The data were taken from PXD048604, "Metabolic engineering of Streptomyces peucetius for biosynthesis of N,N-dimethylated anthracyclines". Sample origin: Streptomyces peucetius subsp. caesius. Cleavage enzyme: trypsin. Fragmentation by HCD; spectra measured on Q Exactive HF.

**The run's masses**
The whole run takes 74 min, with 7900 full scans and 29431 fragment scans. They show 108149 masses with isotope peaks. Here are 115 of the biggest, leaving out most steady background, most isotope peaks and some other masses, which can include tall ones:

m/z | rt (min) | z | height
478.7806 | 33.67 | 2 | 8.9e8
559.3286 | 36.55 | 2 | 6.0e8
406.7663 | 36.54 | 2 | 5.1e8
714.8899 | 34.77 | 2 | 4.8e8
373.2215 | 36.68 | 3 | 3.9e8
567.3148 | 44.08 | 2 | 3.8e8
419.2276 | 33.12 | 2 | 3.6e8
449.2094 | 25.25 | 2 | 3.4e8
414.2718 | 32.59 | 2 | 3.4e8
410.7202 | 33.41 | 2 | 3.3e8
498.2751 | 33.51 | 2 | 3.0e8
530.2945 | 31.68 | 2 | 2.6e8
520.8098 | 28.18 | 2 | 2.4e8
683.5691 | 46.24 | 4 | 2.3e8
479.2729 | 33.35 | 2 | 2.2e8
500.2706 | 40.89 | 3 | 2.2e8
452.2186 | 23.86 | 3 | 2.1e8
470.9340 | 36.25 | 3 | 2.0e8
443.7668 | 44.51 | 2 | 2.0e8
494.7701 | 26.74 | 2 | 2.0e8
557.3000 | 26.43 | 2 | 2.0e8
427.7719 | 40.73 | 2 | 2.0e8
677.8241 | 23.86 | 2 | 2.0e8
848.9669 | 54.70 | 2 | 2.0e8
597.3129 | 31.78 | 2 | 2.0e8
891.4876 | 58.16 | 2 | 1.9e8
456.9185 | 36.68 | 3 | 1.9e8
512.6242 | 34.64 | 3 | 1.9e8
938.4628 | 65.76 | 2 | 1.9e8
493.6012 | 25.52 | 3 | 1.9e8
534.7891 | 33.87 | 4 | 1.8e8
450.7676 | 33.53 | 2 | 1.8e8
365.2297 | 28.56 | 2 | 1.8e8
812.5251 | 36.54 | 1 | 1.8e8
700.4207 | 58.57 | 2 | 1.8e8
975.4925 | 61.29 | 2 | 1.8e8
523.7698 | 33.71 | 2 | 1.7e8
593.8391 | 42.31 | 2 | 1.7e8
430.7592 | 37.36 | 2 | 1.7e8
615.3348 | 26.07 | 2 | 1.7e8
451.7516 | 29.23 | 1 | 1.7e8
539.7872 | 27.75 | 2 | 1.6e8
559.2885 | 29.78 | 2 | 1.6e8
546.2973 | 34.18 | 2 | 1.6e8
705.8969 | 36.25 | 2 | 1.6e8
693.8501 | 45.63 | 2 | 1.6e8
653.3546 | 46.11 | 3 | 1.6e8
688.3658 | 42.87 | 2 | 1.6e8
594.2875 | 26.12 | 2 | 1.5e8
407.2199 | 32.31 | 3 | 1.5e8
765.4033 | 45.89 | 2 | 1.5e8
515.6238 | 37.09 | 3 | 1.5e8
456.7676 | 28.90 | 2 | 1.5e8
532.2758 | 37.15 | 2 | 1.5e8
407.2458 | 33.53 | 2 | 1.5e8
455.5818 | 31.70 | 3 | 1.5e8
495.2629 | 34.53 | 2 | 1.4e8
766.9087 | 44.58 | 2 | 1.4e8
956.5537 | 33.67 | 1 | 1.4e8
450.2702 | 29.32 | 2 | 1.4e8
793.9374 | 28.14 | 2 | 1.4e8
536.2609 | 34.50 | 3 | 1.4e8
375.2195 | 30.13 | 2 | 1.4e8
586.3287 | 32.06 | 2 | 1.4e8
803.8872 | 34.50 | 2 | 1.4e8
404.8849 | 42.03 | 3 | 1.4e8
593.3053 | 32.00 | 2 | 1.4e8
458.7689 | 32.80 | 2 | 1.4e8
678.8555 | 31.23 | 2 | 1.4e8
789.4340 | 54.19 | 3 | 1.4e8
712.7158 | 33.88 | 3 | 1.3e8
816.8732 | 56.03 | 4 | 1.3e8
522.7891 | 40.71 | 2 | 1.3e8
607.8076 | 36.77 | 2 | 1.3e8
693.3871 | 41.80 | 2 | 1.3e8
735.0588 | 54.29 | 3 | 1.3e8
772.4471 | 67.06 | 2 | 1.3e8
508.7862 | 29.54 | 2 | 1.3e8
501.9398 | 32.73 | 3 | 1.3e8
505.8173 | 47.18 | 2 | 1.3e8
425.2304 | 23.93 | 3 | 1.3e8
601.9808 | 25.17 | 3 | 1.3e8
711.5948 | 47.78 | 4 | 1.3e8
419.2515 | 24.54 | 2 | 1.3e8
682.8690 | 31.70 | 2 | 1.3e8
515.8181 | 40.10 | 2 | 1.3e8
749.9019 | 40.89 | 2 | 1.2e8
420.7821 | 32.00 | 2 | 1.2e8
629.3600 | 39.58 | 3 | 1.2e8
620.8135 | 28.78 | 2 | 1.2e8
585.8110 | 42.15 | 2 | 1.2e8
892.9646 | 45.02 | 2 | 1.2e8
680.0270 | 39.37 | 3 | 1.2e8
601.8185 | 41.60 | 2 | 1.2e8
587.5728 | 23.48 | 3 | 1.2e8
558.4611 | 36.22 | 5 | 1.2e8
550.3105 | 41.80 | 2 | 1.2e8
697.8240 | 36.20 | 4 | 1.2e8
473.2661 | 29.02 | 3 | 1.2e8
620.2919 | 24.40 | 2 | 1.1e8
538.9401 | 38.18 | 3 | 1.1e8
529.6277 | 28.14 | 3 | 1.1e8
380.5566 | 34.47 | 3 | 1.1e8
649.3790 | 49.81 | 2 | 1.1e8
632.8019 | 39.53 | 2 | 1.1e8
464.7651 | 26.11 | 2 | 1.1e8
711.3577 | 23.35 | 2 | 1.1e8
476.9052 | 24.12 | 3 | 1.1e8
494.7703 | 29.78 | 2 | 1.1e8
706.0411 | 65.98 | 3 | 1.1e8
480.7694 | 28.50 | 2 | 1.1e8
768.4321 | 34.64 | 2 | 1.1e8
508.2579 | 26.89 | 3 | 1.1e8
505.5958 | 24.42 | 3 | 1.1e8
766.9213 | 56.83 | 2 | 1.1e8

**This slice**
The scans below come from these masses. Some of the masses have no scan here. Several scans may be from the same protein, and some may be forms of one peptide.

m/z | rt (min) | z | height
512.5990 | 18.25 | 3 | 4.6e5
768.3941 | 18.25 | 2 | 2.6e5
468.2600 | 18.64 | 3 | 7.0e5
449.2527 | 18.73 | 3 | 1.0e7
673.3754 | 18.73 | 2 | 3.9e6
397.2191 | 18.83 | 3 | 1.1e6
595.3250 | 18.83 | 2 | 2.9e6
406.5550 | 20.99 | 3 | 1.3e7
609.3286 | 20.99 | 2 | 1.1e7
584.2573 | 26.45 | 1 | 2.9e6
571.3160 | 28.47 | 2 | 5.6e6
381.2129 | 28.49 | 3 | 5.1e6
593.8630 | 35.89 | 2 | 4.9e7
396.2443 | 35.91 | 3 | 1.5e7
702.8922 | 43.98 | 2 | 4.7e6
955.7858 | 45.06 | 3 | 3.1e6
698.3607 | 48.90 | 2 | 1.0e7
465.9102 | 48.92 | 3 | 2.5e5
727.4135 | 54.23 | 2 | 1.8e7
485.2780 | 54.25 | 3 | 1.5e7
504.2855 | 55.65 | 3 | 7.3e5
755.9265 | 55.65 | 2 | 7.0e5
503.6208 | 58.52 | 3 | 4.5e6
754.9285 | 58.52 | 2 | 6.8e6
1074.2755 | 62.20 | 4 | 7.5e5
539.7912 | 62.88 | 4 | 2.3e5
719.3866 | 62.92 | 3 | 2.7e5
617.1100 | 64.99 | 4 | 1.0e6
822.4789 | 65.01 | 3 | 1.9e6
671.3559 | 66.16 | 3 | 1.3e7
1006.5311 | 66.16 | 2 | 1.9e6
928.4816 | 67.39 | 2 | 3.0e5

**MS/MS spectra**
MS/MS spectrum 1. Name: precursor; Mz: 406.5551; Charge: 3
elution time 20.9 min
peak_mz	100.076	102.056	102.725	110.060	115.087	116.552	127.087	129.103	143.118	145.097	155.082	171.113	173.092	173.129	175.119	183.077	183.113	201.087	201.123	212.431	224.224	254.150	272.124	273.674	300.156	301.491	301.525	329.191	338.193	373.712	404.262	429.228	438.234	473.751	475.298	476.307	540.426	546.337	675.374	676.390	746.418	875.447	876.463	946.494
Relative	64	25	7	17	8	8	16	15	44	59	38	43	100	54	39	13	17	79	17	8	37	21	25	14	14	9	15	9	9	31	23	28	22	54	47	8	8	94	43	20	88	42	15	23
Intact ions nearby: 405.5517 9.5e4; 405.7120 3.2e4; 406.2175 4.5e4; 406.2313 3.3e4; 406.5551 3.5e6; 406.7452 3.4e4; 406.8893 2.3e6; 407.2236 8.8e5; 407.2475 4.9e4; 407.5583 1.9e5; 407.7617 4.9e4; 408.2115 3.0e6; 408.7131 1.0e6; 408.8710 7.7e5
Assigned peaks: 175.119 = y1 +R, 404.262 = y3 +TK, 475.298 = y4 +A, 546.337 = y5 +A, 273.674 = y5++, 675.374 = y6 +E, 338.193 = y6++, 746.418 = y7 +A, 373.712 = y7++, 875.447 = y8 +E, 438.234 = y8++, 946.494 = y9 +A, 473.751 = y9++, 173.092 = b2 +AT, 329.191 = y6-H2O++, 429.228 = y8-H2O++, 155.082 = b2-H2O, 254.150 = b3-H2O, 145.097 = a2, 143.118 = int. VA-CO, 171.113 = int. VA, 173.129 = int. TV-CO, 183.077 = int. AE-H2O, 183.113 = int. TV-H2O, 201.087 = int. AE, 201.123 = int. TV, 272.124 = int. AEA, 300.156 = int. VAE, 102.056 = Imm-E
Sequence: ATVAEAEAATKR, almost certain, 99%

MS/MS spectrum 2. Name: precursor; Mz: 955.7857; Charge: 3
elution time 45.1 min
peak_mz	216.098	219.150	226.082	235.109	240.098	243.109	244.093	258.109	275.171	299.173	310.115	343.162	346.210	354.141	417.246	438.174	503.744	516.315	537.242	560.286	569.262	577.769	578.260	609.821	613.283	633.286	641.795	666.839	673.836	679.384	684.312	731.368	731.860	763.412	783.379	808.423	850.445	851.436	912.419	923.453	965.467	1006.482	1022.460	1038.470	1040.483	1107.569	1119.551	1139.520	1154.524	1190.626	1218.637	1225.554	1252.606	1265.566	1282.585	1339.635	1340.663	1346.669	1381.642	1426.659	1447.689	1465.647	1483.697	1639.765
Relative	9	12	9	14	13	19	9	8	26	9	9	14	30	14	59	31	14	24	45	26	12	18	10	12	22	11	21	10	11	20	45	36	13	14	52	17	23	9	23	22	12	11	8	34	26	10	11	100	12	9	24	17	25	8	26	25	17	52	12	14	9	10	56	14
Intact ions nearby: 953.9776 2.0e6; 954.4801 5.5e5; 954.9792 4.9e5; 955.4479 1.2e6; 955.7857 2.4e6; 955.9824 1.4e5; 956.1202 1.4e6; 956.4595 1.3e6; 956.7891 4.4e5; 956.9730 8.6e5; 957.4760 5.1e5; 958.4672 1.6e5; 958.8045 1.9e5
Assigned peaks: 275.171 = y3 +GAK, 346.210 = y4 +A, 417.246 = y5 +A, 516.315 = y6 +V, 679.384 = y7 +Y, 808.423 = y8 +E, 923.453 = y9 +D, 1038.470 = y10 +D, 1139.520 = y11 +T, 1252.606 = y12 +I, 1339.635 = y13 +S, 1426.659 = y14 +S, 1483.697 = y15 +G, 1639.765 = y17 +GV, 310.115 = b3 +N(+0.98)GH, 438.174 = b4 +Q, 537.242 = b5 +V, 684.312 = b6 +F, 783.379 = b7 +V, 912.419 = b8 +E, 1040.483 = b9 +Q, 1154.524 = b10 +N, 577.769 = b10++, 1225.554 = b11 +A, 613.283 = b11++, 1282.585 = b12 +G, 641.795 = b12++, 1381.642 = b13 +V, 1022.460 = b9-H2O, 1265.566 = b12-NH3, 633.286 = b12-NH3++, 240.098 = int. EQ-H2O, 243.109 = int. QN, 258.109 = int. EQ, 299.173 = int. VAAG
Sequence: N(+0.98)GHQVFVEQNAGVGSSITDDEYVAAGAK as its M+1 isotope, highly likely, 90%

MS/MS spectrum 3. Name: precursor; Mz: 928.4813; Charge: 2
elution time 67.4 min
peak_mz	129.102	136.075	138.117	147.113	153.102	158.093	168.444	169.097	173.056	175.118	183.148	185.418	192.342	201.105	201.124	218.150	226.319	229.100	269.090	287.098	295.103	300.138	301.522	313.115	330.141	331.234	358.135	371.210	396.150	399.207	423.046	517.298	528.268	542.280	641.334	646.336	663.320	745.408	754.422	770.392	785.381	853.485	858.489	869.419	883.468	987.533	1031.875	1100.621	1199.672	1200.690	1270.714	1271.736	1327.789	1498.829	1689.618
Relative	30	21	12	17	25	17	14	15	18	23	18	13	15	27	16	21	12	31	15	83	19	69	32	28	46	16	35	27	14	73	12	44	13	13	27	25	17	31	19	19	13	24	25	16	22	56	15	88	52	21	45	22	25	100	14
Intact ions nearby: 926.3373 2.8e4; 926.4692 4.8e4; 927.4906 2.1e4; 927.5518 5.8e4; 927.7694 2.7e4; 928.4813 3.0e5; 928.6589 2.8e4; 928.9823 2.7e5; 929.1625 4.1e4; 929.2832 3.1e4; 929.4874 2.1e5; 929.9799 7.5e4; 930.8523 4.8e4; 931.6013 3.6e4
Assigned peaks: 147.113 = y1 +K, 218.150 = y2 +A, 331.234 = y3 +I, 517.298 = y5 +GE, 646.336 = y6 +E, 745.408 = y7 +V, 858.489 = y8 +L, 987.533 = y9 +E, 1100.621 = y10 +I, 1270.714 = y12 +AV, 1498.829 = y14 +PM, 173.056 = b2 +GD, 287.098 = b3 +N, 358.135 = b4 +A, 869.419 = b9, 129.102 = y1-H2O, 201.124 = y2-NH3, 269.090 = b3-H2O, 330.141 = a4, 169.097 = int. AP, 201.105 = int. PM-CO, 229.100 = int. PM, 300.138 = int. APM, 399.207 = int. PMAV, 641.334 = int. PMAVIE
Sequence: GDNAPMAVIELVEGEIAK, almost certain, 99%

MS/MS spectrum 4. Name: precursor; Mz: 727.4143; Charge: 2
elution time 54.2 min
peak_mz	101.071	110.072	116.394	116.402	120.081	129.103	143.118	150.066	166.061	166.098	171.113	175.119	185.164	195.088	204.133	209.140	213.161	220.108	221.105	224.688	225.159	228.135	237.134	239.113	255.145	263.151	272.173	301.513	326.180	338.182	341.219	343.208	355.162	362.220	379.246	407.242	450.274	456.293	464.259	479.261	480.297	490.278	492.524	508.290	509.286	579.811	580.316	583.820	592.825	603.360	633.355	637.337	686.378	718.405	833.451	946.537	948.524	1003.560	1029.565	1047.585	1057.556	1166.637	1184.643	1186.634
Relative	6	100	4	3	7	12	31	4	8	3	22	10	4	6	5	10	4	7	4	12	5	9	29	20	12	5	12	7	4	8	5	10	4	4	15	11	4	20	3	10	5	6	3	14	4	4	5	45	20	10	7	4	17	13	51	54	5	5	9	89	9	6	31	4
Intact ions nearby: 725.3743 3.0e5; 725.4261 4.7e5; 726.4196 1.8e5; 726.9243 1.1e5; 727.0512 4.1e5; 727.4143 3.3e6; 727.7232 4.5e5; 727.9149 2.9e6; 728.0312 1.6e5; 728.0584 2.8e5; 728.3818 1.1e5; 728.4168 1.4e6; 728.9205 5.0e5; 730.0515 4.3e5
Assigned peaks: 175.119 = y1 +R, 272.173 = y2 +P, 343.208 = y3 +A, 456.293 = y4 +I, 686.378 = y6 +TE, 833.451 = y7 +F, 946.537 = y8 +L, 1047.585 = y9 +T, 1184.643 = y10 +H, 592.825 = y10++, 171.113 = b2 +GI, 407.242 = b4 +VH, 508.290 = b5 +T, 255.145 = y2-NH3, 326.180 = y3-NH3, 1029.565 = y9-H2O, 1166.637 = y10-H2O, 583.820 = y10-H2O++, 633.355 = y11-H2O++, 490.278 = b5-H2O, 603.360 = b6-H2O, 143.118 = a2, 379.246 = a4, 480.297 = a5, 718.405 = precursor-H2O++, 185.164 = int. IV-CO, 209.140 = int. VH-CO, 213.161 = int. IV, 221.105 = int. HT-H2O, 237.134 = int. VH, 239.113 = int. HT, 338.182 = int. VHT, 110.072 = Imm-H, 120.081 = Imm-F
Sequence: GIVHTLFTEIAPR, almost certain, 99%

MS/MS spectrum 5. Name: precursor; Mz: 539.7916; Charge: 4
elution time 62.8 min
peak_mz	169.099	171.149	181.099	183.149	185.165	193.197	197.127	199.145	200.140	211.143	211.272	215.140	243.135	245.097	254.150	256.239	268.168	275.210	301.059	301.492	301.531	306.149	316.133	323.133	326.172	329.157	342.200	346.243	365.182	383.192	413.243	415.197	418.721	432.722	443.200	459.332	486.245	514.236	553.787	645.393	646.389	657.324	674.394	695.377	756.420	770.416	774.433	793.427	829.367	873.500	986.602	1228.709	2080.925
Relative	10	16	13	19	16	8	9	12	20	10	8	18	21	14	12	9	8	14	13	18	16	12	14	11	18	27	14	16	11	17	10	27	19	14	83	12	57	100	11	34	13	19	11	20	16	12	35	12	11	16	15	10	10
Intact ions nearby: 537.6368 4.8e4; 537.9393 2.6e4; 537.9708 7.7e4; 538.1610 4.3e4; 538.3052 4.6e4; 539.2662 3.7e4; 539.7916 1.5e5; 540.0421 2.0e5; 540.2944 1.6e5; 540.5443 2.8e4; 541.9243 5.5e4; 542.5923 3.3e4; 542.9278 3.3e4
Assigned peaks: 275.210 = y2 +KK, 346.243 = y3 +A, 459.332 = y4 +I, 645.393 = y6 +GE, 774.433 = y7 +E, 873.500 = y8 +V, 986.602 = y9 +L, 1228.709 = y11 +IE, 329.157 = b3 +RGD, 443.200 = b4 +N, 514.236 = b5 +A, 306.149 = b6++ +P, 829.367 = b8 +M(+15.99)A, 756.420 = y7-H2O, 486.245 = a5, 169.099 = int. AP, 200.140 = int. AK, 215.140 = int. IE-CO, 243.135 = int. IE, 245.097 = int. PM(+15.99), 316.133 = int. APM(+15.99), 342.200 = int. VIE, 413.243 = int. AVIE, 657.324 = int. PM(+15.99)AVIE
Sequence: RGDNAPM(+15.99)AVIELVEGEIAKK, almost certain, 99%

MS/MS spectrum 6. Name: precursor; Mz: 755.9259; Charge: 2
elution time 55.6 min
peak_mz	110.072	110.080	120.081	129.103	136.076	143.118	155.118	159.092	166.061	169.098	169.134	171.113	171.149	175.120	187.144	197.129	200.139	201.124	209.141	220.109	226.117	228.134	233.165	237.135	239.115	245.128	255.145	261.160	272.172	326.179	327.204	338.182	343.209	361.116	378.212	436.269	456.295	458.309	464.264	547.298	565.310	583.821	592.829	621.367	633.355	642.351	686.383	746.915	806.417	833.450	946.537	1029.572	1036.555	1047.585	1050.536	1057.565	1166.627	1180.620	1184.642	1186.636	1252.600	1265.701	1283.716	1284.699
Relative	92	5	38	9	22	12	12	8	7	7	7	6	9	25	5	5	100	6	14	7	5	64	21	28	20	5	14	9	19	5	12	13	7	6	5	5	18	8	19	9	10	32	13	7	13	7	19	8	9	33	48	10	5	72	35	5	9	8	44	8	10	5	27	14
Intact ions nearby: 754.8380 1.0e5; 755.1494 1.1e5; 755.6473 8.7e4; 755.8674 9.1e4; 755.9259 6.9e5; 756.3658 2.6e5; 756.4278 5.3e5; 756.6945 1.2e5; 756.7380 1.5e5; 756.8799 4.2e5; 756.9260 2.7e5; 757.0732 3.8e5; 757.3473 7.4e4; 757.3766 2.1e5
Against scan 4, the neutral mass is about 57.02 Da heavier. The peaks in common include that scan's y3, y4, y6, y7, y8, y9, y10 and y10++. Shifted by that mass: scan 4's b2 to 228.134, b4 to 464.264, b5 to 565.310.
Assigned peaks: 175.120 = y1 +R, 272.172 = y2 +P, 343.209 = y3 +A, 456.295 = y4 +I, 686.383 = y6 +TE, 833.450 = y7 +F, 946.537 = y8 +L, 1047.585 = y9 +T, 1184.642 = y10 +H, 592.829 = y10++, 1283.716 = y11 +V, 642.351 = y11++, 228.134 = b2 +(+57.02)-GI, 327.204 = b3 +V, 464.264 = b4 +H, 565.310 = b5 +T, 255.145 = y2-NH3, 326.179 = y3-NH3, 1029.572 = y9-H2O, 1166.627 = y10-H2O, 583.821 = y10-H2O++, 1265.701 = y11-H2O, 633.355 = y11-H2O++, 547.298 = b5-H2O, 200.139 = a2, 436.269 = a4, 746.915 = precursor-H2O++, 169.098 = int. AP, 209.141 = int. VH-CO, 233.165 = int. LF-CO, 237.135 = int. VH, 239.115 = int. HT, 261.160 = int. LF, 338.182 = int. VHT, 110.072 = Imm-H, 120.081 = Imm-F
Sequence: (+57.02)-GIVHTLFTEIAPR, more likely than not, 75%

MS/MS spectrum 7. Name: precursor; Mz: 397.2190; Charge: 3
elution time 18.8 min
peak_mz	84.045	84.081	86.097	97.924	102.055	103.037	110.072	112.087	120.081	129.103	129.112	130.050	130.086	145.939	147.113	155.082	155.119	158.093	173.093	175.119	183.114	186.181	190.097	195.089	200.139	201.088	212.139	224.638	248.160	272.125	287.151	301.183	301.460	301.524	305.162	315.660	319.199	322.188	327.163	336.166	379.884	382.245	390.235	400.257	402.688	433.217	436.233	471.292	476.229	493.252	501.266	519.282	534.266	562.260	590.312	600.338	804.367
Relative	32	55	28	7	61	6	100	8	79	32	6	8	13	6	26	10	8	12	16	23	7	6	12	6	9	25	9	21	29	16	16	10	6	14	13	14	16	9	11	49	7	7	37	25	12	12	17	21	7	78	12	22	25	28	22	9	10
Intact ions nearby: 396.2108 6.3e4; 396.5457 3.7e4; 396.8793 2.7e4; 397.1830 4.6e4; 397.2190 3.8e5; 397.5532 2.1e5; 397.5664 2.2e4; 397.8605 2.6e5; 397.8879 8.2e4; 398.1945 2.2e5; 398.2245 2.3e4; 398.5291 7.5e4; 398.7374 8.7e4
Assigned peaks: 147.113 = y1 +K, 248.160 = y2 +T, 319.199 = y3 +A, 390.235 = y4 +A, 519.282 = y5 +E, 590.312 = y6 +A, 200.139 = b2 +KA, 301.183 = b3 +T, 400.257 = b4 +V, 471.292 = b5 +A, 600.338 = b6 +E, 436.233 = b9++ +AEA, 129.103 = y1-H2O, 130.086 = y1-NH3, 501.266 = y5-H2O, 287.151 = y6-NH3++, 183.114 = b2-NH3, 382.245 = b4-H2O, 272.125 = int. AEA, 84.045 = Imm-E-H2O, 84.081 = Imm-K-NH3, 102.055 = Imm-E
Sequence: KATVAEAEAATK, almost certain, 99%

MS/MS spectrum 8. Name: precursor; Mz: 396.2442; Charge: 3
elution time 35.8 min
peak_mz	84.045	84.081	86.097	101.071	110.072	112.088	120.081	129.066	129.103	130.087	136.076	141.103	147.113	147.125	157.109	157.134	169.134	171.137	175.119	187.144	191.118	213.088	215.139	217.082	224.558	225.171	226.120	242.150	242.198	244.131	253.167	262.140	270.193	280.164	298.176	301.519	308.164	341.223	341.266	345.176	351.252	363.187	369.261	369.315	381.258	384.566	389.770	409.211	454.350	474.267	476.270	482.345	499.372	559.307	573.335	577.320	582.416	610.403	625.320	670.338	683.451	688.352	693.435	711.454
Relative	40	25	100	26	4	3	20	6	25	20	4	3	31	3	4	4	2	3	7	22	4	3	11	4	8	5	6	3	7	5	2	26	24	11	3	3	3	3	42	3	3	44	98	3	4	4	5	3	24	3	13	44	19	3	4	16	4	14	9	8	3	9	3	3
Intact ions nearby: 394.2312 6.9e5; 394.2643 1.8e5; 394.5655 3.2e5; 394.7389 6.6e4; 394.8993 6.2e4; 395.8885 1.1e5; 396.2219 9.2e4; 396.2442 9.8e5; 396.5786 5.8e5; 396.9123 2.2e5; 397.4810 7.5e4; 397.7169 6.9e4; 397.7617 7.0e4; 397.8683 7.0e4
Assigned peaks: 147.113 = y1 +K, 262.140 = y2 +D, 363.187 = y3 +T, 476.270 = y4 +I, 577.320 = y5 +T, 270.193 = b2 +RL, 369.261 = b3 +V, 482.345 = b4 +L, 610.403 = b5 +Q, 711.454 = b6 +T, 129.103 = y1-H2O, 130.087 = y1-NH3, 244.131 = y2-H2O, 345.176 = y3-H2O, 559.307 = y5-H2O, 688.352 = y6-NH3, 253.167 = b2-NH3, 351.252 = b3-H2O, 693.435 = b6-H2O, 242.198 = a2, 341.266 = a3, 454.350 = a4, 187.144 = int. TI-CO, 215.139 = int. TI, 217.082 = int. TD, 242.150 = int. LQ, 84.045 = Imm-Q-NH3, 84.081 = Imm-K-NH3, 86.097 = Imm-L/I, 101.071 = Imm-Q, 112.088 = Imm-R-NH3
Sequence: RLVLQTITDK, almost certain, 99%

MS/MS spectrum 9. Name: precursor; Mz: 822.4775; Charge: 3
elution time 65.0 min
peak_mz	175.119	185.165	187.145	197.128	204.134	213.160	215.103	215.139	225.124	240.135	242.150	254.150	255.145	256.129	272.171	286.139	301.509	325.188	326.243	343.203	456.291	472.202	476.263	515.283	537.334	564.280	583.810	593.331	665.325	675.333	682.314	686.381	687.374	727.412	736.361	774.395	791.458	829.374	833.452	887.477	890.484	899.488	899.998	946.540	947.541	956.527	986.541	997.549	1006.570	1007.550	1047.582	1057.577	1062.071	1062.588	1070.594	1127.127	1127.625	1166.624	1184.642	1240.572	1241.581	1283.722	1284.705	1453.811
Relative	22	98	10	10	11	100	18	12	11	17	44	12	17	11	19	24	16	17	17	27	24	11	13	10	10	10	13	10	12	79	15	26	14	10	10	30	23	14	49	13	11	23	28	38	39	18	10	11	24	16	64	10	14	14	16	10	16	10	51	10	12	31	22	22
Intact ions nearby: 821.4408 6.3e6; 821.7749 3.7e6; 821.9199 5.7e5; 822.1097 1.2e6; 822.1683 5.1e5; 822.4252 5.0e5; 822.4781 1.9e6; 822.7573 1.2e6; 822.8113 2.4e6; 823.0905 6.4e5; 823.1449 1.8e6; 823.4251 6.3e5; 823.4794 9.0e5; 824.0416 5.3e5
Compared with scan 4, the neutral mass is about 1011.60 Da heavier. The peaks in common include scan 4's y2, y3, y4, y6, y7, y8, y9 and y10.
Assigned peaks: 175.119 = y1 +R, 272.171 = y2 +P, 343.203 = y3 +A, 456.291 = y4 +I, 686.381 = y6 +TE, 833.452 = y7 +F, 946.540 = y8 +L, 1047.582 = y9 +T, 1184.642 = y10 +H, 1283.722 = y11 +V, 1453.811 = y13 +GI, 727.412 = y13++, 791.458 = y14++ +K, 899.488 = y16++ +TD, 1006.570 = y18++ +TI, 1070.594 = y19++ +Q, 1127.127 = y20++ +L, 213.160 = b2 +LV, 326.243 = b3 +L, 255.145 = y2-NH3, 515.283 = y9-H2O++, 1166.624 = y10-H2O, 583.810 = y10-H2O++, 890.484 = y16-H2O++, 997.549 = y18-H2O++, 1062.071 = y19-NH3++, 537.334 = b5-H2O, 185.165 = a2, 187.145 = int. TI-CO, 197.128 = int. TI-H2O, 215.139 = int. TI, 242.150 = int. LQ, 947.541 = y8 M+1, 1127.625 = y20++ M+1
Sequence: LVLQTITDKGIVHTLFTEIAPR, almost certain, 99%

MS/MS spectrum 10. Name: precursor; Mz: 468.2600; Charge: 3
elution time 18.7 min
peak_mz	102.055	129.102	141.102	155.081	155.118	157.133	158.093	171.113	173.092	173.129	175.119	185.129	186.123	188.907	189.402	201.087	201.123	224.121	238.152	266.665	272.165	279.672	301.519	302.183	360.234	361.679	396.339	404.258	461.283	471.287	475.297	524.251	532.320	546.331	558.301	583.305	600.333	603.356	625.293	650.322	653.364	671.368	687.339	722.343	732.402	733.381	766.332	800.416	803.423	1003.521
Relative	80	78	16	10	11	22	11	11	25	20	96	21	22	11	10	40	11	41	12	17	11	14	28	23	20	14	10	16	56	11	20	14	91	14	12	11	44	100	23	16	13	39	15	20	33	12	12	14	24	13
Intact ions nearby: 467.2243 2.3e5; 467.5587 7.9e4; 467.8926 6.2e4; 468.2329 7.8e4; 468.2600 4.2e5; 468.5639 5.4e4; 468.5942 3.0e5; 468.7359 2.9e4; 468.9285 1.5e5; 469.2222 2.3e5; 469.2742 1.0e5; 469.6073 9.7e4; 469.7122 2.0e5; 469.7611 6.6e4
Relative to scan 7, this peptide measures about 213.12 Da heavier. Recurring here: scan 7's b5 and b6. Moved by the same mass: scan 7's y1 to 360.234 (y2 here), y2 to 461.283 (y3 here), y3 to 532.320 (y4 here), y4 to 603.356 (y5 here), y5 to 732.402 (y6 here).
Assigned peaks: 175.119 = y1 +R, 360.234 = y2 +K(+57.02), 461.283 = y3 +T, 532.320 = y4 +A, 266.665 = y4++, 603.356 = y5 +A, 302.183 = y5++, 732.402 = y6 +E, 803.423 = y7 +A, 1003.521 = y9 +AE, 471.287 = b5, 600.333 = b6 +E, 671.368 = b7 +A, 800.416 = b8 +E, 158.093 = y1-NH3, 583.305 = b6-NH3, 653.364 = b7-H2O, 155.081 = int. AT-H2O, 171.113 = int. VA, 173.092 = int. AT, 173.129 = int. TV-CO, 201.087 = int. AE, 201.123 = int. TV, 102.055 = Imm-E
Sequence: KATVAEAEAATK(+57.02)R, highly likely, 90%

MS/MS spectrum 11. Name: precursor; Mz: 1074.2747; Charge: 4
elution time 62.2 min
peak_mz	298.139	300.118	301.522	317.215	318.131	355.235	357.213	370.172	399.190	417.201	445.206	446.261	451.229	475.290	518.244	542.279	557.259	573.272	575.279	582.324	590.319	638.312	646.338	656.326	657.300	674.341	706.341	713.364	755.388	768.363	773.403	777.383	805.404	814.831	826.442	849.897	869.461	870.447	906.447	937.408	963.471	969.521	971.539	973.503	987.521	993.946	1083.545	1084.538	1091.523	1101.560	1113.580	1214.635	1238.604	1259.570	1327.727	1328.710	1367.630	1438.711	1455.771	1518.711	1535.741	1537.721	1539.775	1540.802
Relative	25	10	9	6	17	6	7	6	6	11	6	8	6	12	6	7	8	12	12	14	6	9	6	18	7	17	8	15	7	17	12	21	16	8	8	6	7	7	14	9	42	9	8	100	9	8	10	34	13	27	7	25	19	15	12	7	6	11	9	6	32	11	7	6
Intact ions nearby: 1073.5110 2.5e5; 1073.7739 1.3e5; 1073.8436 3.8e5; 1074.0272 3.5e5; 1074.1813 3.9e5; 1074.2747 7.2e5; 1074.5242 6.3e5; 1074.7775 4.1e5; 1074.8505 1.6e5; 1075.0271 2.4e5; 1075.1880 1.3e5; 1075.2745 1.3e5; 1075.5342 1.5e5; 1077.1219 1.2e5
Assigned peaks: 317.215 = y3 +GLK, 446.261 = y4 +E, 706.341 = y6 +ME, 777.383 = y7 +A, 973.503 = y9 +PV, 1101.560 = y10 +Q, 1214.635 = y11 +I, 1327.727 = y12 +L, 318.131 = b3 +TTD, 417.201 = b4 +V, 518.244 = b5 +T, 674.341 = b7 +GV, 773.403 = b8 +V, 987.521 = b10 +TL, 1083.545 = y10-H2O, 1084.538 = y10-NH3, 542.279 = y10-H2O++, 300.118 = b3-H2O, 399.190 = b4-H2O, 557.259 = b6-H2O, 656.326 = b7-H2O, 755.388 = b8-H2O, 969.521 = b10-H2O, 646.338 = a7, 355.235 = int. LIQ, 357.213 = int. VTGV
Sequence: TTDVTGVVTLPEGTEM(+15.99)VM(+15.99)PGDNTEMTVELIQPVAMEEGLK, less likely, 30%; alternatively TTDVTGVVTLPEGTEM(+15.99)VMPGDNTEM(+15.99)TVELIQPVAMEEGLK, less likely, 30%; alternatively TTDVTGVVTLPEGTEMVM(+15.99)PGDNTEM(+15.99)TVELIQPVAMEEGLK, less likely, 25%
Positional isomers that this scan does not fully resolve.

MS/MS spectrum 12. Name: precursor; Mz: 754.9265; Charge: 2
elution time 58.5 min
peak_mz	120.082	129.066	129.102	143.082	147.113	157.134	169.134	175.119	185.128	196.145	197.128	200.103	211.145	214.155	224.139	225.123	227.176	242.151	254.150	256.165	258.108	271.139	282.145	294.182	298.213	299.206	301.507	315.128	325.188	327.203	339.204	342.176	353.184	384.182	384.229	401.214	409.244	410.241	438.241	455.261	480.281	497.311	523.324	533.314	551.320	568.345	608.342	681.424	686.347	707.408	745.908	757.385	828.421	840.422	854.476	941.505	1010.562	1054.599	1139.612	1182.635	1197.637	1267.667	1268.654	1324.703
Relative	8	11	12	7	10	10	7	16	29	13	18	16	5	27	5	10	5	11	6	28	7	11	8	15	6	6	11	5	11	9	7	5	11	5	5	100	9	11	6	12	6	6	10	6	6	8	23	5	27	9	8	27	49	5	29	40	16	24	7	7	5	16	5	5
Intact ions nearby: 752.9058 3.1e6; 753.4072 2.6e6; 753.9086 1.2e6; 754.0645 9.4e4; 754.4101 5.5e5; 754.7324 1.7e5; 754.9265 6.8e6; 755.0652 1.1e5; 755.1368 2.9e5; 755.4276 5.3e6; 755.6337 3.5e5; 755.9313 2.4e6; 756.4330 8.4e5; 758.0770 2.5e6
Assigned peaks: 175.119 = y1 +R, 401.214 = y3 +PE, 686.347 = y6 +GLD, 757.385 = y7 +A, 828.421 = y8 +A, 941.505 = y9 +L, 185.128 = b2 +LA, 256.165 = b3 +A, 327.203 = b4 +A, 455.261 = b5 +Q, 568.345 = b6 +L, 681.424 = b7 +L, 551.320 = b6-NH3, 157.134 = a2, 299.206 = a4, 129.066 = int. AG, 143.082 = int. AA, 200.103 = int. AQ, 227.176 = int. LL, 271.139 = int. AAQ, 298.213 = int. LLA, 342.176 = int. AAAQ
Sequence: LAAAQLLAAGLDPER, almost certain, 99%
Likely co-fragmented peptide: QLGAEGVFVGSGIFK (2+, m/z 754.91): 147.113 = y1, 242.151 = b2, 294.182 = y2, 608.342 = y6, 707.408 = y7, 854.476 = y8, 1010.562 = y10, 1139.612 = y11, 1267.667 = y13

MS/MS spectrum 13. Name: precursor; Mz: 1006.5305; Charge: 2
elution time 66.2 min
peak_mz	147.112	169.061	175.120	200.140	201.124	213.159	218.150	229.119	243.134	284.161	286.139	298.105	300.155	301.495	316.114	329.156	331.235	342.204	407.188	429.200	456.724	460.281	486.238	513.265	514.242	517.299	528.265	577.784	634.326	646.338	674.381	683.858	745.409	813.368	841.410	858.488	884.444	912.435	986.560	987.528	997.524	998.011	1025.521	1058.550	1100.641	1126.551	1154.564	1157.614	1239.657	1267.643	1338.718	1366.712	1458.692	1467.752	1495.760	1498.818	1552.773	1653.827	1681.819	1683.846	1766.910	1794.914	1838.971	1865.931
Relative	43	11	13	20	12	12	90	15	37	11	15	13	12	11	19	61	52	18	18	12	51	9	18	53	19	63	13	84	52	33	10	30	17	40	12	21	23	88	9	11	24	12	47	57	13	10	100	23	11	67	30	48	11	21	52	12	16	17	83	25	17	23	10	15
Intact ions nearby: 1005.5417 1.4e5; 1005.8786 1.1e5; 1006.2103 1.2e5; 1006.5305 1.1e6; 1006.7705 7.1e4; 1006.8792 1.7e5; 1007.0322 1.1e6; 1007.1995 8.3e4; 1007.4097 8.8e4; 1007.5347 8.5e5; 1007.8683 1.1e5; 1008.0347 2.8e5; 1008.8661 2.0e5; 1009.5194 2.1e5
Against scan 3, this peptide measures about 156.10 Da heavier. Shared peaks include scan 3's y2, y3, y5, y6, y7, y8, y9 and y14. Shifted by that mass: that scan's b2 to 329.156 (b3 here), b4 to 514.242 (b5 here), b9 to 1025.521 (b10 here).
Assigned peaks: 147.112 = y1 +K, 218.150 = y2 +A, 331.235 = y3 +I, 460.281 = y4 +E, 517.299 = y5 +G, 646.338 = y6 +E, 745.409 = y7 +V, 858.488 = y8 +L, 987.528 = y9 +E, 1498.818 = y14, 329.156 = b3 +RGD, 514.242 = b5 +NA, 813.368 = b8 +PMA, 912.435 = b9 +V, 456.724 = b9++, 1025.521 = b10 +I, 513.265 = b10++, 1154.564 = b11 +E, 577.784 = b11++, 1267.643 = b12 +L, 634.326 = b12++, 1366.712 = b13 +V, 683.858 = b13++, 1495.760 = b14 +E, 1552.773 = b15 +G, 1681.819 = b16 +E, 841.410 = b16++, 1794.914 = b17 +I, 1865.931 = b18 +A, 200.140 = y2-H2O, 201.124 = y2-NH3, 486.238 = a5, 884.444 = a9, 1239.657 = a12, 1338.718 = a13, 1467.752 = a14, 1653.827 = a16, 1766.910 = a17, 997.524 = precursor-H2O++, 998.011 = precursor-NH3++, 213.159 = int. VI, 229.119 = int. VE, 243.134 = int. IE, 286.139 = int. VEG, 298.105 = int. EGE-H2O, 300.155 = int. GEI, 316.114 = int. EGE, 342.204 = int. VIE, 429.200 = int. EGEI
Sequence: RGDNAPMAVIELVEGEIAK, almost certain, 99%

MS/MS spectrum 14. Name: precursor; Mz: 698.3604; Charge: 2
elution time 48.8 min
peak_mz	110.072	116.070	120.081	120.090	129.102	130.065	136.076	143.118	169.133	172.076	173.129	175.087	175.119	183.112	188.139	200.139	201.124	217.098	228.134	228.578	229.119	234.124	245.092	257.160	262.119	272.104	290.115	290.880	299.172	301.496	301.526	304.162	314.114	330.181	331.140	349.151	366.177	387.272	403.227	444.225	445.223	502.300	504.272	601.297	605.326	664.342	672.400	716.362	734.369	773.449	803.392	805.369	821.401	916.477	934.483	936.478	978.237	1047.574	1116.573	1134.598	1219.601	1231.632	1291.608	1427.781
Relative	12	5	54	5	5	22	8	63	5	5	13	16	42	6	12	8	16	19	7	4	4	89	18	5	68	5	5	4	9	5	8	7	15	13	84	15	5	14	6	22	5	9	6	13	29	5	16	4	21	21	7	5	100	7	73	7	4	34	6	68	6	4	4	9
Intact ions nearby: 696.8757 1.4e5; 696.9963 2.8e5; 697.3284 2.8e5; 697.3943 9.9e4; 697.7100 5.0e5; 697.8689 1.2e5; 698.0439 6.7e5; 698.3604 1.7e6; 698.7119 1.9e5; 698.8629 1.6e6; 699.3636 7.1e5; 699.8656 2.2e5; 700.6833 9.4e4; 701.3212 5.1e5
Assigned peaks: 175.119 = y1 +R, 304.162 = y2 +E, 403.227 = y3 +V, 605.326 = y5 +TT, 734.369 = y6 +E, 821.401 = y7 +S, 934.483 = y8 +L, 1047.574 = y9 +L, 1134.598 = y10 +S, 262.119 = b2 +NF, 349.151 = b3 +S, 716.362 = y6-H2O, 803.392 = y7-H2O, 916.477 = y8-H2O, 245.092 = b2-NH3, 331.140 = b3-H2O, 444.225 = b4-H2O, 234.124 = a2, 173.129 = int. SL-CO, 183.112 = int. SL-H2O, 201.124 = int. SL, 229.119 = int. VE, 120.081 = Imm-F
Sequence: NFSLLSETTVER, almost certain, 99%

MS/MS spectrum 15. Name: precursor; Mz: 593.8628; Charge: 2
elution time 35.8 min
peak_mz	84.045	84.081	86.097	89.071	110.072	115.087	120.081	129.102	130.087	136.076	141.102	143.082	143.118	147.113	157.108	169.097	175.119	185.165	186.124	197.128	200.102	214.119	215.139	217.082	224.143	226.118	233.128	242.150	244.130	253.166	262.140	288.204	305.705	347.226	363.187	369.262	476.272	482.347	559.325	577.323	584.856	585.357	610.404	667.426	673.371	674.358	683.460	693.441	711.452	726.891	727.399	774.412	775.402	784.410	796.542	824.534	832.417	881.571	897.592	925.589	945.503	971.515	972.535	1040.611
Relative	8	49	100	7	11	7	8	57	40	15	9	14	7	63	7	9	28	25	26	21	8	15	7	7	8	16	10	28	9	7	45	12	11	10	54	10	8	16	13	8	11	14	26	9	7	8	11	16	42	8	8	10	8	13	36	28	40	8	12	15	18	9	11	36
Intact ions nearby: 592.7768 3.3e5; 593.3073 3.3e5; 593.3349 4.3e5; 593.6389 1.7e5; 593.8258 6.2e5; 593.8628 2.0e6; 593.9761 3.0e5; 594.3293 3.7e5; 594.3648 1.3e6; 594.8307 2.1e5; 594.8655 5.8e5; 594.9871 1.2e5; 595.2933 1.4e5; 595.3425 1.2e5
Same neutral mass as scan 8, in a different charge state and at about the same time. Recurring here: that scan's b4, b5, b6, y1, y2, y3, y4 and y5.
Assigned peaks: 147.113 = y1 +K, 262.140 = y2 +D, 363.187 = y3 +T, 476.272 = y4 +I, 577.323 = y5 +T, 369.262 = b3 +RLV, 482.347 = b4 +L, 610.404 = b5 +Q, 305.705 = b5++, 711.452 = b6 +T, 824.534 = b7 +I, 925.589 = b8 +T, 1040.611 = b9 +D, 129.102 = y1-H2O, 130.087 = y1-NH3, 244.130 = y2-H2O, 253.166 = b2-NH3, 693.441 = b6-H2O, 347.226 = b6-H2O++, 683.460 = a6, 796.542 = a7, 897.592 = a8, 584.856 = precursor-H2O++, 197.128 = int. TI-H2O, 215.139 = int. TI, 217.082 = int. TD, 242.150 = int. LQ, 84.045 = Imm-Q-NH3, 84.081 = Imm-K-NH3, 86.097 = Imm-L/I, 585.357 = precursor-H2O++ M+1
Sequence: RLVLQTITDK, almost certain, 99%

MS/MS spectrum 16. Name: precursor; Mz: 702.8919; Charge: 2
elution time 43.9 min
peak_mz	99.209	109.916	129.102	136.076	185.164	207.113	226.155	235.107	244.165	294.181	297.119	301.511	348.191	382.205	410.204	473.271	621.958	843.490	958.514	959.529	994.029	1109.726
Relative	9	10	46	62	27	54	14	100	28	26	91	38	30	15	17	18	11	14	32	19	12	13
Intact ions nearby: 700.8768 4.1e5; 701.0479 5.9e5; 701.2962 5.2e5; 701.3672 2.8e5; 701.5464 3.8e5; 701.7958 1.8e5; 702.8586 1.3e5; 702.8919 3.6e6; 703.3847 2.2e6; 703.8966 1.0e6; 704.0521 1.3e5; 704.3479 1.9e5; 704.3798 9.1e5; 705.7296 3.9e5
Assigned peaks: 244.165 = y2 +PK, 473.271 = y4 +TQ, 843.490 = y8, 958.514 = y9 +D, 235.107 = b2 +YA, 348.191 = b3 +L, 129.102 = y1-H2O, 226.155 = y2-H2O, 207.113 = a2, 136.076 = Imm-Y
Sequence: YALVDGTLVTQPK, almost certain, 99%

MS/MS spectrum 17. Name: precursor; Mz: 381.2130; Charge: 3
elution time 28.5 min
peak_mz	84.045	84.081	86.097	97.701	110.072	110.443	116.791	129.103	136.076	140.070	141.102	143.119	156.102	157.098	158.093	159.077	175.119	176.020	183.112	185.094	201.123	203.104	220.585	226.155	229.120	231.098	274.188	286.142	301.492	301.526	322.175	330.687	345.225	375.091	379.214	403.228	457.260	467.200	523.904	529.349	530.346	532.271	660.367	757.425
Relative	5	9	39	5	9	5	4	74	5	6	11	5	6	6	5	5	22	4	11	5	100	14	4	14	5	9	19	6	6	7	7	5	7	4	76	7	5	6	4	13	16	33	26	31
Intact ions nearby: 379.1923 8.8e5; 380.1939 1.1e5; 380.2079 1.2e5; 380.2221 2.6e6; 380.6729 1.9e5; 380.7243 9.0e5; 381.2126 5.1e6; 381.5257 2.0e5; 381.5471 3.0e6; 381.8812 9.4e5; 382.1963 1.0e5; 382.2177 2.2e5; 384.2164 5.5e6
Assigned peaks: 175.119 = y1 +R, 274.188 = y2 +V, 403.228 = y3 +E, 532.271 = y4 +E, 660.367 = y5 +K, 330.687 = y5++, 757.425 = y6 +P, 379.214 = y6++, 457.260 = y8++ +GV, 229.120 = b2 +DL, 286.142 = b3 +G, 158.093 = y1-NH3, 322.175 = y5-NH3++, 201.123 = a2, 129.103 = int. GV-CO, 157.098 = int. GV, 226.155 = int. PK, 84.045 = Imm-E-H2O, 84.081 = Imm-K-NH3, 86.097 = Imm-L/I
Sequence: DLGVPKEEVR, almost certain, 99%

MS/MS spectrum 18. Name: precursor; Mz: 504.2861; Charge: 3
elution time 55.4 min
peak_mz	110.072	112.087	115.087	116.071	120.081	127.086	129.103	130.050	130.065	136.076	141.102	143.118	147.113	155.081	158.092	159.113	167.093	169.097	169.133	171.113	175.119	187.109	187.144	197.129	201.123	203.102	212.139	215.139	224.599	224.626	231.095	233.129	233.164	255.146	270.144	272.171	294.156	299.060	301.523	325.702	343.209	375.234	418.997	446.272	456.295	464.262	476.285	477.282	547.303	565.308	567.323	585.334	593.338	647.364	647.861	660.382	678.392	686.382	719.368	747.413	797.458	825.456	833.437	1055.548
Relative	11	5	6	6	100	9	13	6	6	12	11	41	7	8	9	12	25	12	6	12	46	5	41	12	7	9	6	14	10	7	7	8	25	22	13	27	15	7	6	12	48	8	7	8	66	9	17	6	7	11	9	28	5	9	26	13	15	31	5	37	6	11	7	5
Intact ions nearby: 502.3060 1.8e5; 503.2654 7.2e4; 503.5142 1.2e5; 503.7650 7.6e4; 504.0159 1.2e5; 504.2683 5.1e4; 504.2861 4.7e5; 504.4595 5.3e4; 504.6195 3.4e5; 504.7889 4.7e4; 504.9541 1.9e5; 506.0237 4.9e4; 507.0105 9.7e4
Relative to scan 4, this peptide measures about 57.02 Da heavier. Shared peaks include that scan's b2, y1, y2, y3, y4 and y6. Moved by the same mass: that scan's b4 to 464.262, b5 to 565.308.
Assigned peaks: 175.119 = y1 +R, 272.171 = y2 +P, 343.209 = y3 +A, 456.295 = y4 +I, 585.334 = y5 +E, 686.382 = y6 +T, 171.113 = b2 +GI, 464.262 = b4 +VH(+57.02), 565.308 = b5 +T, 678.392 = b6 +L, 825.456 = b7 +F, 1055.548 = b9 +TE, 158.092 = y1-NH3, 255.146 = y2-NH3, 567.323 = y5-H2O, 547.303 = b5-H2O, 660.382 = b6-H2O, 143.118 = a2, 141.102 = int. AP-CO, 169.097 = int. AP, 187.144 = int. TL-CO, 197.129 = int. TL-H2O, 203.102 = int. TE-CO, 215.139 = int. TL, 231.095 = int. TE, 294.156 = int. VH(+57.02), 110.072 = Imm-H, 112.087 = Imm-R-NH3, 120.081 = Imm-F
Sequence: GIVH(+57.02)TLFTEIAPR, about even, 60%; alternatively (+57.02)-GIVHTLFTEIAPR, less likely, 10%
Positional isomers that this scan does not fully resolve.

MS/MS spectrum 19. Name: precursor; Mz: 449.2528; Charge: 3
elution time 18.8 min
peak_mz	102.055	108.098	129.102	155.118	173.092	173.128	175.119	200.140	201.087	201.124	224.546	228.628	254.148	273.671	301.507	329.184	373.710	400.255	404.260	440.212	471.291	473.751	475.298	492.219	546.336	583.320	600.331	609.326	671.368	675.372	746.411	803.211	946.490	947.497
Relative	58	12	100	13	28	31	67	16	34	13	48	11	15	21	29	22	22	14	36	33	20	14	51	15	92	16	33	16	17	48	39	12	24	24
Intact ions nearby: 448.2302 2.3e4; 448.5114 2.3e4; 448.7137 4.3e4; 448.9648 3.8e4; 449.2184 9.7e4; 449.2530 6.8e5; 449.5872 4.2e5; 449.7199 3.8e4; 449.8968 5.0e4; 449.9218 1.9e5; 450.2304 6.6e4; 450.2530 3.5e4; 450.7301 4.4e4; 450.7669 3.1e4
Compared with scan 10, the neutral mass is about 57.02 Da lighter. Recurring here: scan 10's b5, b6, b7 and y1. Shifted by that mass, divided by the ion's charge: scan 10's y3 to 404.260, y4 to 475.298, y5 to 546.336, y5++ to 273.671, y6 to 675.372.
Assigned peaks: 175.119 = y1 +R, 404.260 = y3 +TK, 475.298 = y4 +A, 546.336 = y5 +A, 273.671 = y5++, 675.372 = y6 +E, 746.411 = y7 +A, 373.710 = y7++, 946.490 = y9 +AE, 473.751 = y9++, 609.326 = y12++ +ATV, 200.140 = b2 +KA, 400.255 = b4 +TV, 471.291 = b5 +A, 600.331 = b6 +E, 671.368 = b7 +A, 329.184 = y6-H2O++, 173.092 = int. AT, 173.128 = int. TV-CO, 201.087 = int. AE, 201.124 = int. TV, 102.055 = Imm-E, 947.497 = y9 M+1
Sequence: KATVAEAEAATKR, almost certain, 99%

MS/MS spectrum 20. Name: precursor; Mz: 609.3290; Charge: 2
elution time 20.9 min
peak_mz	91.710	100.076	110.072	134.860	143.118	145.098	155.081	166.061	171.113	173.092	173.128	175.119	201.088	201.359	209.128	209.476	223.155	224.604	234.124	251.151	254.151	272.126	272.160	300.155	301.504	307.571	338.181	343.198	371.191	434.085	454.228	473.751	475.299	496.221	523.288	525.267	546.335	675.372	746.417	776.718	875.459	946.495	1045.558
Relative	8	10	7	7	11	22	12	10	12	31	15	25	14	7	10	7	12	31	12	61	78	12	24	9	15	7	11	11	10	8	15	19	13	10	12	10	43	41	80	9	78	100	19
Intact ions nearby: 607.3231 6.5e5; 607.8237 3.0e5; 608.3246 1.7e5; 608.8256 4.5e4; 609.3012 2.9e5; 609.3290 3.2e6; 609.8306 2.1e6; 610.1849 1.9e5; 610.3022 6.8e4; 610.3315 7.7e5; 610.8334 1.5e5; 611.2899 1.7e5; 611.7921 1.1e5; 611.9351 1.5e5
Same neutral mass as scan 1, at another charge and at about the same time. Recurring here: scan 1's y1, y4, y5, y6, y7, y8, y9 and y9++.
Assigned peaks: 175.119 = y1 +R, 475.299 = y4 +ATK, 546.335 = y5 +A, 675.372 = y6 +E, 746.417 = y7 +A, 875.459 = y8 +E, 946.495 = y9 +A, 473.751 = y9++, 1045.558 = y10 +V, 523.288 = y10++, 173.092 = b2 +AT, 272.160 = b3 +V, 343.198 = b4 +A, 155.081 = b2-H2O, 254.151 = b3-H2O, 454.228 = b5-H2O, 525.267 = b6-H2O, 145.098 = a2, 143.118 = int. VA-CO, 171.113 = int. VA, 201.088 = int. AE, 272.126 = int. AEA, 300.155 = int. VAE, 371.191 = int. VAEA
Sequence: ATVAEAEAATKR, almost certain, 99%

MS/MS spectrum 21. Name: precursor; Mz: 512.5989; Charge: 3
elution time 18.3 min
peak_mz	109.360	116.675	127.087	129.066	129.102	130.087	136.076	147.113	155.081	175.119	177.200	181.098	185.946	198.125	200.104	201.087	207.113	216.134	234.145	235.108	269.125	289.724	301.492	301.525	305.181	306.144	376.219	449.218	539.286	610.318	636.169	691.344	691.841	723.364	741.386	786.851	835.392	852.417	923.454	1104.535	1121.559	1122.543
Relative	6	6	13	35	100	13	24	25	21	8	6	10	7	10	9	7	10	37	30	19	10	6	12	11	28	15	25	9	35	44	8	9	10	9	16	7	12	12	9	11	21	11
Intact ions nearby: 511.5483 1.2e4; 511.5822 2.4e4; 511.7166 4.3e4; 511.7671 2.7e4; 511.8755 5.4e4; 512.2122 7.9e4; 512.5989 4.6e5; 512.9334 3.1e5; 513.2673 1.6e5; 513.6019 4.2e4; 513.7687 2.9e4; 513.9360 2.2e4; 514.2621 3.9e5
Assigned peaks: 147.113 = y1 +K, 234.145 = y2 +S, 305.181 = y3 +A, 376.219 = y4 +A, 539.286 = y5 +Y, 610.318 = y6 +A, 852.417 = y9 +GNA, 923.454 = y10 +A, 1121.559 = y12 +PT, 129.066 = b2 +AG, 200.104 = b3 +A, 741.386 = b9, 129.102 = y1-H2O, 130.087 = y1-NH3, 216.134 = y2-H2O, 835.392 = y9-NH3, 1104.535 = y12-NH3, 269.125 = b4-H2O, 207.113 = int. AY-CO, 235.108 = int. AY, 306.144 = int. AAY, 136.076 = Imm-Y
Sequence: AGASKPTAGNAAYAASK, almost certain, 99%

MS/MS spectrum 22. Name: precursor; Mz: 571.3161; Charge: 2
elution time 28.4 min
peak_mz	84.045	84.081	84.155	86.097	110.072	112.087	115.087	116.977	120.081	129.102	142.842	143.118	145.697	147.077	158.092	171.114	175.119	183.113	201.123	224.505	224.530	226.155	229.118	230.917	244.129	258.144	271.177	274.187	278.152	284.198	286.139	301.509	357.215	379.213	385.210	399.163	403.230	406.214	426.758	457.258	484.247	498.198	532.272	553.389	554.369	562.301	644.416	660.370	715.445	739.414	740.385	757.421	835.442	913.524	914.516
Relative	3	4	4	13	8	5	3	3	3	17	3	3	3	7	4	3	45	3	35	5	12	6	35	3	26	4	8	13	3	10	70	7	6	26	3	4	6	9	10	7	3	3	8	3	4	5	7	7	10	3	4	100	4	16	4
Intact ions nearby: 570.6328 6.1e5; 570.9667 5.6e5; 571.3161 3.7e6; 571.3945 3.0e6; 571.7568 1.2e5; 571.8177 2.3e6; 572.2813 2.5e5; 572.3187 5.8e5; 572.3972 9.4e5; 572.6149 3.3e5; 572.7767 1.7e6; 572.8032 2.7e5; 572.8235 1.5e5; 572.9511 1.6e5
The same neutral mass as scan 17, in a different charge state and at about the same time. Shared peaks include that scan's y1, y2, y3, y4, y5, y6, y6++ and y8++.
Assigned peaks: 175.119 = y1 +R, 274.187 = y2 +V, 403.230 = y3 +E, 532.272 = y4 +E, 660.370 = y5 +K, 757.421 = y6 +P, 379.213 = y6++, 457.258 = y8++ +GV, 229.118 = b2 +DL, 286.139 = b3 +G, 385.210 = b4 +V, 158.092 = y1-NH3, 739.414 = y6-H2O, 201.123 = a2, 258.144 = a3, 357.215 = a4, 143.118 = int. LG-CO, 171.114 = int. LG, 226.155 = int. PK, 84.045 = Imm-E-H2O, 84.081 = Imm-K-NH3, 86.097 = Imm-L/I, 112.087 = Imm-R-NH3
Sequence: DLGVPKEEVR, almost certain, 99%

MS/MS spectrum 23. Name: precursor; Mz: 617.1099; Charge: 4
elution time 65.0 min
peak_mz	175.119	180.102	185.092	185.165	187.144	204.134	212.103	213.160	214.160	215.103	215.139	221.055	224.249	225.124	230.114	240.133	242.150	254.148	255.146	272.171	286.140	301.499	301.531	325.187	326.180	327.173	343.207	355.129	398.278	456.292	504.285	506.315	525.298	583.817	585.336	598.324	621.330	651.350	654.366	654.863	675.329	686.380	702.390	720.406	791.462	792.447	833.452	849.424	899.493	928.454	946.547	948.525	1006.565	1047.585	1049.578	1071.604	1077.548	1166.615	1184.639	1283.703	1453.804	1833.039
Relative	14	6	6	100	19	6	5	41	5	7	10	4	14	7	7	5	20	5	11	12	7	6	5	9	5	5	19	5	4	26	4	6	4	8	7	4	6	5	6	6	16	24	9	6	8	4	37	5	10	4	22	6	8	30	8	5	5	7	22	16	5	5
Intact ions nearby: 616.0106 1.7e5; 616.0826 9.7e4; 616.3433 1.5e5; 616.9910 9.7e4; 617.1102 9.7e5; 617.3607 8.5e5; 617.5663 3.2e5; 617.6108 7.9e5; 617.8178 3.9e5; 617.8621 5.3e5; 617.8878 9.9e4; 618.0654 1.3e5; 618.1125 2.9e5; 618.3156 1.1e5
The same neutral mass as scan 9, at another charge and at about the same time. The peaks in common include scan 9's y8, y9, y10, y11, y13, y14++, y16++ and y18++.
Assigned peaks: 175.119 = y1 +R, 272.171 = y2 +P, 343.207 = y3 +A, 456.292 = y4 +I, 585.336 = y5 +E, 686.380 = y6 +T, 833.452 = y7 +F, 946.547 = y8 +L, 1047.585 = y9 +T, 1184.639 = y10 +H, 1283.703 = y11 +V, 1453.804 = y13 +GI, 791.462 = y14++ +K, 899.493 = y16++ +TD, 1006.565 = y18++ +TI, 213.160 = b2 +LV, 255.146 = y2-NH3, 326.180 = y3-NH3, 1166.615 = y10-H2O, 583.817 = y10-H2O++, 185.165 = a2, 187.144 = int. TI-CO, 212.103 = int. QT-H2O, 215.139 = int. TI, 230.114 = int. QT, 242.150 = int. LQ, 398.278 = int. KGIV
Sequence: LVLQTITDKGIVHTLFTEIAPR, almost certain, 99%

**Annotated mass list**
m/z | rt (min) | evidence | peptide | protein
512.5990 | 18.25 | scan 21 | AGASKPTAGNAAYAASK | -
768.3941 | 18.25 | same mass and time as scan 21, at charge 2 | AGASKPTAGNAAYAASK | -
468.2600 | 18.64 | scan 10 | KATVAEAEAATK(+57.02)R | rplQ
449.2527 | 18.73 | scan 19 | KATVAEAEAATKR | rplQ
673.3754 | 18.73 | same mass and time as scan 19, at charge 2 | KATVAEAEAATKR | rplQ
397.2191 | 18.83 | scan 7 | KATVAEAEAATK | rplQ
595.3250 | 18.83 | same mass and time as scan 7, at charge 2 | KATVAEAEAATK | rplQ
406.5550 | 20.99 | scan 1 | ATVAEAEAATKR | rplQ
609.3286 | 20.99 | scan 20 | ATVAEAEAATKR | rplQ
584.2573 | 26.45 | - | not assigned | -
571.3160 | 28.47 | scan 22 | DLGVPKEEVR | -
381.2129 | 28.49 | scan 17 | DLGVPKEEVR | -
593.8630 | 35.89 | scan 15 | RLVLQTITDK | rplQ
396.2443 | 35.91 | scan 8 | RLVLQTITDK | rplQ
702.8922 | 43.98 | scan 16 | YALVDGTLVTQPK | -
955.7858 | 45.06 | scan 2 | N(+0.98)GHQVFVEQNAGVGSSITDDEYVAAGAK as its M+1 isotope | -
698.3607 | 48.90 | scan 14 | NFSLLSETTVER | -
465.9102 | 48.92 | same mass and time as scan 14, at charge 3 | NFSLLSETTVER | -
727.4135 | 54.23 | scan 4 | GIVHTLFTEIAPR | rplQ
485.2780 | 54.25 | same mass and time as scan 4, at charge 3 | GIVHTLFTEIAPR | rplQ
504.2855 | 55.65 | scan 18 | GIVH(+57.02)TLFTEIAPR (uncertain) | rplQ, if the peptide is right
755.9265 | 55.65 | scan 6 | (+57.02)-GIVHTLFTEIAPR (uncertain) | rplQ, if the peptide is right
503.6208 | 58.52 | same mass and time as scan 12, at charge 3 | LAAAQLLAAGLDPER | trpS
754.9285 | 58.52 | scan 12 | LAAAQLLAAGLDPER | trpS
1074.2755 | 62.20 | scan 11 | TTDVTGVVTLPEGTEM(+15.99)VM(+15.99)PGDNTEMTVELIQPVAMEEGLK (site uncertain) | -
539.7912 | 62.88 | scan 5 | RGDNAPM(+15.99)AVIELVEGEIAKK | rplQ
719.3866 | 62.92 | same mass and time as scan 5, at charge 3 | RGDNAPM(+15.99)AVIELVEGEIAKK | rplQ
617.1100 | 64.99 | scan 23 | LVLQTITDKGIVHTLFTEIAPR | rplQ
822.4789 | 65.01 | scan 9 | LVLQTITDKGIVHTLFTEIAPR | rplQ
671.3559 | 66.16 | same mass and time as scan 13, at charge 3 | RGDNAPMAVIELVEGEIAK | rplQ
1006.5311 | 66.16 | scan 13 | RGDNAPMAVIELVEGEIAK | rplQ
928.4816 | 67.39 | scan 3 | GDNAPMAVIELVEGEIAK | rplQ

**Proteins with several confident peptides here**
- Scans 1, 3, 4, 5, 7, 8, 9, 10, 13, 15, 19, 20 and 23: 9 peptides of Large ribosomal subunit protein bL17 (rplQ, A0ABY6IA28). These scans cover residues 64-86 and 104-135 of its 174 residues. Scans 6 and 18 may belong here too.